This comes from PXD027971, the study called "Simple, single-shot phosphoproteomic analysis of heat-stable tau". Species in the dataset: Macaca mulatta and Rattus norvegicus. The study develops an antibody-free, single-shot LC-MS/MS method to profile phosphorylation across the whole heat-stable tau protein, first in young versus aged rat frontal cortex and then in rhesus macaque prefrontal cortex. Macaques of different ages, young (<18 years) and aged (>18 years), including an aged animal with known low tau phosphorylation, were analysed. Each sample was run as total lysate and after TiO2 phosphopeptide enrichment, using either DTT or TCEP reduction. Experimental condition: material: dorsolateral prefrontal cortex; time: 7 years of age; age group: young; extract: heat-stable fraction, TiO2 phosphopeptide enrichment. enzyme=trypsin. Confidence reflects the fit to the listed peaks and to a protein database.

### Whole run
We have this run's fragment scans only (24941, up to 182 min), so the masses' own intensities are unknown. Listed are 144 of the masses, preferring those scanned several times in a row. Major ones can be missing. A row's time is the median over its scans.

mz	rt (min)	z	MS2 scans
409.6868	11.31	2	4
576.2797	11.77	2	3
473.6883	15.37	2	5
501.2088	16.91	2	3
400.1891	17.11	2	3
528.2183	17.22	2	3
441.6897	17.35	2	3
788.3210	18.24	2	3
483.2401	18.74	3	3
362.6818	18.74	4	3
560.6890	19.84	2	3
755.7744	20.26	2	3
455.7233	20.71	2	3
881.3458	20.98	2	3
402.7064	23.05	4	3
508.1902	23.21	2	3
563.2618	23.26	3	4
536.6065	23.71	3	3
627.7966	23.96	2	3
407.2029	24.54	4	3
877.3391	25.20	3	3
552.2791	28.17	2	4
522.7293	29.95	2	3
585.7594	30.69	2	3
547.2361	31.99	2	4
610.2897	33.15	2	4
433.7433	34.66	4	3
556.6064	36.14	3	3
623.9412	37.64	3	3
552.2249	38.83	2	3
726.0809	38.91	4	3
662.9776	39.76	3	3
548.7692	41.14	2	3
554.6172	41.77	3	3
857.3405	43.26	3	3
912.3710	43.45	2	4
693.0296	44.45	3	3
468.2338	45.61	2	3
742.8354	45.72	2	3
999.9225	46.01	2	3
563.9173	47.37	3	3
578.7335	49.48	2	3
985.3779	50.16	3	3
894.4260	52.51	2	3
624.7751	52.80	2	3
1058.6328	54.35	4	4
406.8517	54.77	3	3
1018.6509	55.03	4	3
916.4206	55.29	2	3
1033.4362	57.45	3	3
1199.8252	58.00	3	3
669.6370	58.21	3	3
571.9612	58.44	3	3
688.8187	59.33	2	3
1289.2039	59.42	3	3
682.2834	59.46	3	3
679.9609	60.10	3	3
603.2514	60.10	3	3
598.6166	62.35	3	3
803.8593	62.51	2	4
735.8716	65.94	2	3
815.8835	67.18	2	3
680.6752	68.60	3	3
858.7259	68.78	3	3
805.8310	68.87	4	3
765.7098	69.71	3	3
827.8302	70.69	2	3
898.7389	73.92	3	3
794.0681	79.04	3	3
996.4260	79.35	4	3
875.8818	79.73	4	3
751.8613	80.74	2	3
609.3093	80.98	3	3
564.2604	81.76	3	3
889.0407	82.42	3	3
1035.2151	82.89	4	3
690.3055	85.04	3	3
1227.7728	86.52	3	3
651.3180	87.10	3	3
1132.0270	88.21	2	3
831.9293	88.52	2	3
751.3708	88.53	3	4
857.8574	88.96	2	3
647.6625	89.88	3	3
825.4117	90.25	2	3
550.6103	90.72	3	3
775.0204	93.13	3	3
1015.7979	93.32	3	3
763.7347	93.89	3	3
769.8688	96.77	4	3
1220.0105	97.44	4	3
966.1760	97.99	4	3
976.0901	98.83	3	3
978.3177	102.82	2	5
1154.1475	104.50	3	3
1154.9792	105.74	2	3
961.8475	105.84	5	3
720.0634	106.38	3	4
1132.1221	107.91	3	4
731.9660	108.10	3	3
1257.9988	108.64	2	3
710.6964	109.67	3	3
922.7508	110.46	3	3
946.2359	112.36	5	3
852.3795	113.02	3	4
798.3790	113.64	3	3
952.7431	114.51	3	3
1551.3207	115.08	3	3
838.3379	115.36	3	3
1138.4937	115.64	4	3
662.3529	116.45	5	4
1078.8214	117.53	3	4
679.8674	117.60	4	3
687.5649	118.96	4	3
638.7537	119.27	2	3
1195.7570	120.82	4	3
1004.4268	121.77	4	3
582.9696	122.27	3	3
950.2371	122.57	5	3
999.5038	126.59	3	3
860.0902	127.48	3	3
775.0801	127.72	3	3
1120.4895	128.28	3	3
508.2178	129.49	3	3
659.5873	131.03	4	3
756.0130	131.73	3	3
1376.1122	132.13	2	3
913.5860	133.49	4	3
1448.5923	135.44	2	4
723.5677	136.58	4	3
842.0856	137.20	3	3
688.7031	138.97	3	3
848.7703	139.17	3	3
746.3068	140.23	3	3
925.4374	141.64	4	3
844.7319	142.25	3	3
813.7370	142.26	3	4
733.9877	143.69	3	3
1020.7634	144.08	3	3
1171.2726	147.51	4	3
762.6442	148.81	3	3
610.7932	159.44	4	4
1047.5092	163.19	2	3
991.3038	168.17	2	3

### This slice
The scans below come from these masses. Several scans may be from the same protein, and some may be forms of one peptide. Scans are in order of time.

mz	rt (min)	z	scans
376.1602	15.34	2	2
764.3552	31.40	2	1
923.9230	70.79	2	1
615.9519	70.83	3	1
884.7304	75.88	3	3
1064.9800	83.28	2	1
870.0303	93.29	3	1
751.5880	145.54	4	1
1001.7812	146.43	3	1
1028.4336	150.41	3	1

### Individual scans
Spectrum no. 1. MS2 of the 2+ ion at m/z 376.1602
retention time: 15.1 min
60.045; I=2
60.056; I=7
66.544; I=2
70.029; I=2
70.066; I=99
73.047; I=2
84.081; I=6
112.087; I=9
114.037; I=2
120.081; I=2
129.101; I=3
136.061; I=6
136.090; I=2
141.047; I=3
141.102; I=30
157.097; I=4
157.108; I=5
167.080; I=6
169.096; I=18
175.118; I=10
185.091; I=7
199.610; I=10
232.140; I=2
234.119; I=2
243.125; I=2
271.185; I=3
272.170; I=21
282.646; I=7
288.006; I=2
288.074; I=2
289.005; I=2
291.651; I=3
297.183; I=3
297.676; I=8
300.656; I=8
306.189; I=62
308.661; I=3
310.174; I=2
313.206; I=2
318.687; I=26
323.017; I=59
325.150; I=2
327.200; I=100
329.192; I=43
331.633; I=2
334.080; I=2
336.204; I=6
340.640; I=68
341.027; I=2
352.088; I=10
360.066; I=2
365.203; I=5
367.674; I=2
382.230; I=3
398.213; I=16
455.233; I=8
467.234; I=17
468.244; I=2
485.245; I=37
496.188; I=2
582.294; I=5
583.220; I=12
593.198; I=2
Possible identities:
1. APSS(+79.97)PGR [0.99]
From: Hepatic and glial cell adhesion molecule (HEPACAM, H9ERB4)
Fragment matches: 60.045 immonium S | 70.066 immonium P | 112.087 immonium R-NH3 | 141.102 a2 | 157.097 internal PS-CO | 157.108 y1-H2O | 167.080 internal PS-H2O | 169.096 b2 | 175.118 y1 | 185.091 internal PS | 199.610 y4-H3PO4^2 | 232.140 y2 | 243.125 y5-H3PO4^2 | 291.651 y6-H3PO4^2 | 325.150 b4-H3PO4 | 329.192 y3 | 331.633 y6-H2O^2 | 334.080 internal PSS(+79.97)-H2O | 340.640 y6^2 | 352.088 internal PSS(+79.97) | 398.213 y4-H3PO4 | 485.245 y5-H3PO4 | 496.188 y4 | 582.294 y6-H3PO4 | 583.220 y5

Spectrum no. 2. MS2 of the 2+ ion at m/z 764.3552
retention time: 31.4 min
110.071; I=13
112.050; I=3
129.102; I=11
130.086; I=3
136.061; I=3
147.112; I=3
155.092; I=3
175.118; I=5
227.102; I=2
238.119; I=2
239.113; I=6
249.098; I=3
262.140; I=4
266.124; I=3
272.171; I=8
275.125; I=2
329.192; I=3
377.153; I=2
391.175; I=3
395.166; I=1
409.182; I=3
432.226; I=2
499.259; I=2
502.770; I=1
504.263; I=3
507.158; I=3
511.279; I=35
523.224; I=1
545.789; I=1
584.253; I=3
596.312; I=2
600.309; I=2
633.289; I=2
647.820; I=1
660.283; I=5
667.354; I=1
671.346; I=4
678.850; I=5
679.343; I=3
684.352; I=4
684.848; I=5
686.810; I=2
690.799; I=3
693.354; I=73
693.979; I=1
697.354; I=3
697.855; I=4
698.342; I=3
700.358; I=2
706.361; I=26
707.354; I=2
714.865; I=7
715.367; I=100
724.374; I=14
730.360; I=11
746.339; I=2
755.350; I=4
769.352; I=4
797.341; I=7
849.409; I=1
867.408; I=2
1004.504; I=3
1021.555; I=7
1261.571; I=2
Possible identities:
1. THTS(+79.97)PPRAPSSPGR [0.80]
From: Hepatic and glial cell adhesion molecule (HEPACAM, H9ERB4), if the peptide is right
Fragment matches: 110.071 immonium H | 175.118 y1 | 239.113 b2 | 329.192 y3 | 409.182 b4-H3PO4 | 502.770 y10-NH3^2 | 507.158 b4 | 511.279 y10^2 | 545.789 y11-H3PO4^2 | 596.312 y12-H3PO4^2 | 600.309 y6 | 671.346 y7 | 715.367 parent-H3PO4^2 | 755.350 parent-H2O^2 | 1021.555 y10

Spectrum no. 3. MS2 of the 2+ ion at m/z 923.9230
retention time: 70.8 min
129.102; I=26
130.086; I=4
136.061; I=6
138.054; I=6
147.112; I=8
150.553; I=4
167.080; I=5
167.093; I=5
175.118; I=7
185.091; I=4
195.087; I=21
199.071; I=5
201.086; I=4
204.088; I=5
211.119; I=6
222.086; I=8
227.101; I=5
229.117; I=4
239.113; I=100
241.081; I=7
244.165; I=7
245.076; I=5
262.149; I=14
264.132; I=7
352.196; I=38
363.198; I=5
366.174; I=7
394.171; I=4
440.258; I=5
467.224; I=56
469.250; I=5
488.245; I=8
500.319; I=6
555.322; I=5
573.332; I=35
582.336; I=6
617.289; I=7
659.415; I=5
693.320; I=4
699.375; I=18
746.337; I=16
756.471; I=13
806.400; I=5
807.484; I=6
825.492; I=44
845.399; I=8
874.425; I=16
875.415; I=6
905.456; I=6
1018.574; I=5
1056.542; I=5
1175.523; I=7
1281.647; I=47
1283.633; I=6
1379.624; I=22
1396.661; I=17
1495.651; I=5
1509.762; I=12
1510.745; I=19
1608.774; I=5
Possible identities:
1. THIDPEIQDGS(+79.97)PITSR at M+1 [0.99]
From: PDZ and LIM domain protein 4 (PDLIM4, F7H1G7)
Fragment matches: 175.118 y1 | 211.119 a2 | 227.101 internal PE | 229.117 internal ID | 239.113 b2 | 262.149 y2 | 352.196 b3 | 363.198 y3 | 366.174 internal HID | 467.224 b4 | 555.322 y5-H2O | 573.332 y5 | 693.320 b6 | 699.375 y7-H3PO4 | 806.400 b7 | 874.425 parent-H3PO4^2 | 1175.523 b11-H3PO4 | 1281.647 y12-H3PO4 | 1379.624 y12 | 1396.661 y13-H3PO4 | 1509.762 y14-H3PO4

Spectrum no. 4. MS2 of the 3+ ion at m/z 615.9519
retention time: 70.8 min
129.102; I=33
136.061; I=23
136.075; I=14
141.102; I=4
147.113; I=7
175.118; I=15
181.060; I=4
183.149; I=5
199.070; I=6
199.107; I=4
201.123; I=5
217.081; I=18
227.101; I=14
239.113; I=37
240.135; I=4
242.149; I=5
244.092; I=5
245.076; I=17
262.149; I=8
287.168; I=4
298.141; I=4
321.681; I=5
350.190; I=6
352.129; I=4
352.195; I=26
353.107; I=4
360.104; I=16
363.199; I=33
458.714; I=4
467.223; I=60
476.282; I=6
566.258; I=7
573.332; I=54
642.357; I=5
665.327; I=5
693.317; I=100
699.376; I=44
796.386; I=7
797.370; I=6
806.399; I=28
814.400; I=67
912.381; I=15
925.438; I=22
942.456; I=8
Possible identities:
1. THIDPEIQDGS(+79.97)PITSR [0.99]
From: PDZ and LIM domain protein 4 (PDLIM4, F7H1G7)
Fragment matches: 175.118 y1 | 199.107 internal PE-CO | 227.101 internal PE | 239.113 b2 | 242.149 internal IQ | 244.092 internal QD | 262.149 y2 | 287.168 y5^2 | 321.681 y6-H3PO4^2 | 350.190 y7-H3PO4^2 | 352.195 b3 | 363.199 y3 | 467.223 b4 | 476.282 y4 | 573.332 y5 | 642.357 y6-H3PO4 | 665.327 a6 | 693.317 b6 | 699.376 y7-H3PO4 | 806.399 b7 | 814.400 y8-H3PO4 | 912.381 y8 | 942.456 y9-H3PO4

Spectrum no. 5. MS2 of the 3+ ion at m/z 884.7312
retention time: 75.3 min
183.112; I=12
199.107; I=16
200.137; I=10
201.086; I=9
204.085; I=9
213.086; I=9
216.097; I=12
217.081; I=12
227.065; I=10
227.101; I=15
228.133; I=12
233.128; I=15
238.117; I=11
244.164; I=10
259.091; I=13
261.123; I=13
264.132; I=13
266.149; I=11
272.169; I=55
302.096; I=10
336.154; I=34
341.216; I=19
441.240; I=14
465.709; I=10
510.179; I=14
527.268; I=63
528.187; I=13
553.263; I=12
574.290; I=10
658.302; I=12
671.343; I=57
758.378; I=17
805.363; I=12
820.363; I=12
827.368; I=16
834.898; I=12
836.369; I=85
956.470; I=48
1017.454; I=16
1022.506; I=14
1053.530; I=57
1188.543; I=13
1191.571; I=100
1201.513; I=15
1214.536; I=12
Possible identities:
1. QAEDTISNASSQLSS(+79.97)PPTSPQSSPR [0.50]
2. QAEDTISNASSQLS(+79.97)SPPTSPQSSPR [0.20]
3. QAEDTISNASS(+79.97)QLSSPPTSPQSSPR [0.10]
4. QAEDTISNAS(+79.97)SQLSSPPTSPQSSPR [0.10]
The peaks do not settle the modification site.
From: Rap guanine nucleotide exchange factor 2 (Rapgef2, F1M386, Rattus norvegicus)
Fragment matches for the leading candidate: 272.169 y2 | 527.268 y10^2 | 528.187 b5-NH3 | 574.290 y5 | 658.302 b6 | 671.343 y6 | 758.378 y7 | 956.470 y9 | 1017.454 b10 | 1053.530 y10 | 1214.536 b12-H2O

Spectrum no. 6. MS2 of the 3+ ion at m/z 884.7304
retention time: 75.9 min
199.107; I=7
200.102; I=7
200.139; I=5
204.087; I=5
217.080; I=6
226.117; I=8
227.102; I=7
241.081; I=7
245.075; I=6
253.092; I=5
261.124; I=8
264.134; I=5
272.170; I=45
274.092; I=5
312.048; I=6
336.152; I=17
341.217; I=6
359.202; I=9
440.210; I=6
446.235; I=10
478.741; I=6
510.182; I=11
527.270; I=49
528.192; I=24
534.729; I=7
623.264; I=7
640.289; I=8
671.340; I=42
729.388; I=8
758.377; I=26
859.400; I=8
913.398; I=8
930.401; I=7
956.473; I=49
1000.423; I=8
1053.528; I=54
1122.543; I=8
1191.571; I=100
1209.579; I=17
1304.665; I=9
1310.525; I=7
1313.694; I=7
Possible identities:
1. QAEDTISNASSQLSS(+79.97)PPTSPQSSPR [0.75]
2. QAEDTISNASSQLS(+79.97)SPPTSPQSSPR [0.10]
The peaks do not settle the modification site.
From: Rap guanine nucleotide exchange factor 2 (Rapgef2, F1M386, Rattus norvegicus)
Fragment matches for the leading candidate: 199.107 internal PT | 200.102 b2 | 217.080 internal DT | 226.117 internal PQ | 245.075 internal ED | 272.170 y2 | 359.202 y3 | 446.235 y4 | 478.741 y9^2 | 527.270 y10^2 | 528.192 b5-NH3 | 640.289 b6-H2O | 671.340 y6 | 758.377 y7 | 930.401 b9 | 956.473 y9 | 1000.423 b10-NH3 | 1053.528 y10 | 1122.543 y11-H3PO4 | 1209.579 y12-H3PO4

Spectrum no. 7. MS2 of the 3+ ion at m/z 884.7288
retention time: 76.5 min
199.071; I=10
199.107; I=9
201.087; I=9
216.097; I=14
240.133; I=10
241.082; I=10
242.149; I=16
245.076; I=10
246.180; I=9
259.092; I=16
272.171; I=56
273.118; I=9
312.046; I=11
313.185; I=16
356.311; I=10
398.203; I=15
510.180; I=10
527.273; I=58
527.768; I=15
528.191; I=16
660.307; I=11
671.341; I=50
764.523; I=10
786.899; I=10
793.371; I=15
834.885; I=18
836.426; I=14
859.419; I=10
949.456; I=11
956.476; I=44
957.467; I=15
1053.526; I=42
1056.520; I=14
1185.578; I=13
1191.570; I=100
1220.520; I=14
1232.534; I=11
Possible identities:
1. QAEDTISNASSQLSS(+79.97)PPTSPQSSPR [0.70]
2. QAEDTISNASSQLS(+79.97)SPPTSPQSSPR [0.10]
The peaks do not settle the modification site.
From: Rap guanine nucleotide exchange factor 2 (Rapgef2, F1M386, Rattus norvegicus)
Fragment matches for the leading candidate: 199.107 internal PT | 201.087 internal AE | 216.097 internal SQ | 242.149 internal QL | 245.076 internal ED | 272.171 y2 | 273.118 internal SNA | 527.273 y10^2 | 528.191 b5-NH3 | 671.341 y6 | 859.419 y8 | 956.476 y9 | 1053.526 y10 | 1220.520 y11 | 1232.534 b12

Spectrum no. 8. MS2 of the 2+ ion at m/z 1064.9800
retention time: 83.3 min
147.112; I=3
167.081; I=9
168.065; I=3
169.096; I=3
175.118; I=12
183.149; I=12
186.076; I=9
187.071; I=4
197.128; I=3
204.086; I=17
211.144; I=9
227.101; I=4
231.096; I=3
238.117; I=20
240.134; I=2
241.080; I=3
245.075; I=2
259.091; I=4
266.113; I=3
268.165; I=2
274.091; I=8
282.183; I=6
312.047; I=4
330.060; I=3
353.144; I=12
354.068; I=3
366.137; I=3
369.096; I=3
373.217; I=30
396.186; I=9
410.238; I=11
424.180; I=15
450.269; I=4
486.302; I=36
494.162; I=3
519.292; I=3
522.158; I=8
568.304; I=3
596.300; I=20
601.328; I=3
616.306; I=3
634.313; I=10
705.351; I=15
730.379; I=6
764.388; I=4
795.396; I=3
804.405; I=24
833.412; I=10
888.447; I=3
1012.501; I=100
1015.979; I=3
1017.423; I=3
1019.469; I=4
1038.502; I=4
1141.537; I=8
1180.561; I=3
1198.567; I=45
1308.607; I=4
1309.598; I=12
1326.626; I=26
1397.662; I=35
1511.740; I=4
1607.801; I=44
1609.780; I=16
Possible identities:
1. DAS(+79.97)PAPLAQGEPGQEDLPTR [0.99]
From: PHD and RING finger domain-containing protein 1 (PHRF1, A0A5F7ZPL6)
Fragment matches: 169.096 internal PA | 175.118 y1 | 183.149 internal PL-CO | 187.071 b2 | 211.144 internal PL | 227.101 internal EP | 245.075 internal ED | 282.183 internal APL | 353.144 b4-H3PO4 | 354.068 b3 | 373.217 y3 | 410.238 internal PLAQ | 424.180 b5-H3PO4 | 450.269 internal PAPLA | 486.302 y4 | 494.162 a5 | 522.158 b5 | 596.300 internal PLAQGE | 601.328 y5 | 634.313 b7-H3PO4 | 705.351 b8-H3PO4 | 795.396 y15-H2O^2 | 804.405 y15^2 | 833.412 b9-H3PO4 | 888.447 y17^2 | 1012.501 y9 | 1019.469 b11-H3PO4 | 1141.537 y10 | 1180.561 y11-H2O | 1198.567 y11 | 1308.607 y12-H2O | 1309.598 y12-NH3 | 1326.626 y12 | 1397.662 y13 | 1607.801 y15

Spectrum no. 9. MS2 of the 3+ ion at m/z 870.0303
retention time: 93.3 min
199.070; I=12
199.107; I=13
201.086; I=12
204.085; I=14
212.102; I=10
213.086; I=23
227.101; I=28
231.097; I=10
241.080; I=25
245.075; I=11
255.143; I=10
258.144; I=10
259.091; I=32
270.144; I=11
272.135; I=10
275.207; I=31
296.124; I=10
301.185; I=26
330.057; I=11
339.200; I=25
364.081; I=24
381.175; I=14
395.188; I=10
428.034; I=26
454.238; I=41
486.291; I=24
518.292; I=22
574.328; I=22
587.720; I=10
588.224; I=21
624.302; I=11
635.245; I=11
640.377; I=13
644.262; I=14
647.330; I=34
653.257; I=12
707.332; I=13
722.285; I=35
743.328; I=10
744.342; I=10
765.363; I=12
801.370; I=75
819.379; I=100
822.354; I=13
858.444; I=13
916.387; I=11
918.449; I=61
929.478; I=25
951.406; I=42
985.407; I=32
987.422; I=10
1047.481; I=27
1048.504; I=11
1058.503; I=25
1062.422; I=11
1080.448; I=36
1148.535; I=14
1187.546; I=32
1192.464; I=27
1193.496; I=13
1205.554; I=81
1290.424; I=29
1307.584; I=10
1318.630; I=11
Possible identities:
1. RDS(+79.97)LTS(+79.97)PEDELGTEVGDEAGDKK [0.90]
From: Family with sequence similarity 171 member A2 (FAM171A2, A0A1D5QCN3)
Fragment matches: 199.107 internal PE-CO | 201.086 internal EA | 213.086 internal TE-H2O | 227.101 internal PE | 231.097 internal TE | 245.075 internal ED | 272.135 b2 | 275.207 y2 | 454.238 b4-H3PO4 | 518.292 y5 | 635.245 b5-H2O | 647.330 y6 | 653.257 b5 | 722.285 b6-H3PO4 | 744.342 y7-H2O | 801.370 y8-H2O | 819.379 y8 | 918.449 y9 | 1047.481 y10 | 1148.535 y11 | 1187.546 y12-H2O | 1192.464 b10-H3PO4 | 1205.554 y12 | 1290.424 b10 | 1318.630 y13

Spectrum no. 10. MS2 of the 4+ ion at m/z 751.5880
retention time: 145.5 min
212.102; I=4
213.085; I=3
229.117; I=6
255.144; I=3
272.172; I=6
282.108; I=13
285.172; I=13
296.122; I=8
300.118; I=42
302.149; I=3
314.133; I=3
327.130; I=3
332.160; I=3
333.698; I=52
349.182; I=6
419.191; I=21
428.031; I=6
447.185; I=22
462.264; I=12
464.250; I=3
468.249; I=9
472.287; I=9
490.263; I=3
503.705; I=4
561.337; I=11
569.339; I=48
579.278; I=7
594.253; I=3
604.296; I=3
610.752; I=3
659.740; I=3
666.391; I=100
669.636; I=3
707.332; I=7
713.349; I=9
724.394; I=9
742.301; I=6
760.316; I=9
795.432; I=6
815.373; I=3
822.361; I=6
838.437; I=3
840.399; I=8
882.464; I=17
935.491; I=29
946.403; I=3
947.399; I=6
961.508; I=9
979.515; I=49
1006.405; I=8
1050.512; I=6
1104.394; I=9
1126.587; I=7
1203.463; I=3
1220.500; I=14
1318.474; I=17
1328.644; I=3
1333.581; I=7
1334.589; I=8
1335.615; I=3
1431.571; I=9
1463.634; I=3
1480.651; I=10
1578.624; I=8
Possible identities:
1. KTSFDQDS(+79.97)DVDIFPSDFPSEPPSLPR [0.99]
From: DNA topoisomerase 2 (TOP2B, F7E563)
Fragment matches: 229.117 internal DI | 255.144 y2-NH3 | 272.172 y2 | 282.108 internal PSD-H2O | 285.172 y5^2 | 296.122 internal PSE-H2O | 300.118 internal PSD | 314.133 internal PSE | 332.160 internal FPS | 333.698 y6^2 | 447.185 internal FPSD | 464.250 b4 | 472.287 y4 | 490.263 y9^2 | 503.705 b9-H3PO4^2 | 569.339 y5 | 579.278 b5 | 610.752 b11-H3PO4^2 | 659.740 b11^2 | 666.391 y6 | 707.332 b6 | 713.349 y13^2 | 795.432 y7 | 822.361 b7 | 882.464 y8 | 961.508 y9-H2O | 979.515 y9 | 1006.405 b9-H3PO4 | 1104.394 b9 | 1126.587 y10 | 1203.463 b10 | 1220.500 b11-H3PO4 | 1318.474 b11 | 1328.644 y12 | 1333.581 b12-H3PO4 | 1334.589 b12-H3PO4 isotope | 1431.571 b12 | 1480.651 b13-H3PO4 | 1578.624 b13

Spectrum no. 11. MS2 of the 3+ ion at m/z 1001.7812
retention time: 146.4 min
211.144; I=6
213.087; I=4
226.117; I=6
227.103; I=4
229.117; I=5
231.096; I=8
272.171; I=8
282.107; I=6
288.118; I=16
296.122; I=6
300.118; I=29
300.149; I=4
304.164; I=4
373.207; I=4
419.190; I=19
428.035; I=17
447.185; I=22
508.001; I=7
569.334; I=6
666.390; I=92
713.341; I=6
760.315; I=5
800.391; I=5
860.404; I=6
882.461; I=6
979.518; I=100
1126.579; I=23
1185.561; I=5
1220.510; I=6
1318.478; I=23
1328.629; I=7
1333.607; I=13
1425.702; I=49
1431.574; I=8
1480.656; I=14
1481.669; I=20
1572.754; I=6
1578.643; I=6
Possible identities:
1. KTSFDQDS(+79.97)DVDIFPSDFPSEPPSLPR [0.35]
2. KTS(+79.97)FDQDSDVDIFPSDFPSEPPSLPR [0.35]
3. KT(+79.97)SFDQDSDVDIFPSDFPSEPPSLPR [0.20]
The peaks do not settle the modification site.
From: DNA topoisomerase 2 (TOP2B, F7E563)
Fragment matches for the leading candidate: 211.144 internal LP | 227.103 internal EP | 229.117 internal DI | 272.171 y2 | 282.107 internal PSD-H2O | 300.118 internal PSD | 447.185 internal FPSD | 569.334 y5 | 666.390 y6 | 713.341 y13^2 | 882.461 y8 | 979.518 y9 | 1126.579 y10 | 1220.510 b11-H3PO4 | 1318.478 b11 | 1328.629 y12 | 1333.607 b12-H3PO4 | 1425.702 y13 | 1431.574 b12 | 1480.656 b13-H3PO4 | 1481.669 b13-H3PO4 isotope | 1572.754 y14 | 1578.643 b13

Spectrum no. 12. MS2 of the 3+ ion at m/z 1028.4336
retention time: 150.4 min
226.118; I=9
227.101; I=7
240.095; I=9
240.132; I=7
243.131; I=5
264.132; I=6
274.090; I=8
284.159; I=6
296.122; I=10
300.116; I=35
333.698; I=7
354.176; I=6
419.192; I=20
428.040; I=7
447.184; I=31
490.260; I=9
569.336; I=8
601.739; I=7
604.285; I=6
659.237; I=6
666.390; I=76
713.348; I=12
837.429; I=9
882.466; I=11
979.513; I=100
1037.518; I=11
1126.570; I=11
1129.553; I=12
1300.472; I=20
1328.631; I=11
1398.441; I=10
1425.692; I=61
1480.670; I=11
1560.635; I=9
Against scan 10, the neutral mass is about 79.96 Da heavier. Recurring here: scan 10's y6, y6^2, y8, y9, y9^2, y10, y12 and y13^2. Moved by the same mass: that scan's b5 to 659.237, b11 to 1398.441.
Possible identities:
1. KTS(+79.97)FDQDS(+79.97)DVDIFPSDFPSEPPSLPR [0.55]
2. KT(+79.97)SFDQDS(+79.97)DVDIFPSDFPSEPPSLPR [0.30]
The peaks do not settle the modification site.
From: DNA topoisomerase 2 (TOP2B, F7E563)
Fragment matches for the leading candidate: 227.101 internal EP | 300.116 internal PSD | 333.698 y6^2 | 447.184 internal FPSD | 490.260 y9^2 | 569.336 y5 | 659.237 b5 | 666.390 y6 | 713.348 y13^2 | 882.466 y8 | 979.513 y9 | 1126.570 y10 | 1300.472 b11-H3PO4 | 1328.631 y12 | 1398.441 b11 | 1425.692 y13

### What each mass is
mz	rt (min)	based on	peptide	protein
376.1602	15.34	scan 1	APSS(+79.97)PGR	HEPACAM
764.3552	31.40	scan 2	THTS(+79.97)PPRAPSSPGR (uncertain)	HEPACAM, if the peptide is right
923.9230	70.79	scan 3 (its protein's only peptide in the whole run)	THIDPEIQDGS(+79.97)PITSR at M+1	PDLIM4 (rests on one peptide)
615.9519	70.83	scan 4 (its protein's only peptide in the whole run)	THIDPEIQDGS(+79.97)PITSR	PDLIM4 (rests on one peptide)
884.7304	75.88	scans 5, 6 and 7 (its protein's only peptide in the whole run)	QAEDTISNASSQLSS(+79.97)PPTSPQSSPR (site uncertain)	Rapgef2 (rests on one peptide)
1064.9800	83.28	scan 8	DAS(+79.97)PAPLAQGEPGQEDLPTR	PHRF1
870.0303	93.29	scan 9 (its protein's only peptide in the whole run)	RDS(+79.97)LTS(+79.97)PEDELGTEVGDEAGDKK	FAM171A2 (rests on one peptide)
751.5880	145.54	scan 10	KTSFDQDS(+79.97)DVDIFPSDFPSEPPSLPR	TOP2B
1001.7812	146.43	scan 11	KTSFDQDS(+79.97)DVDIFPSDFPSEPPSLPR (site uncertain)	TOP2B
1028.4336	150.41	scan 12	KTS(+79.97)FDQDS(+79.97)DVDIFPSDFPSEPPSLPR (site uncertain)	TOP2B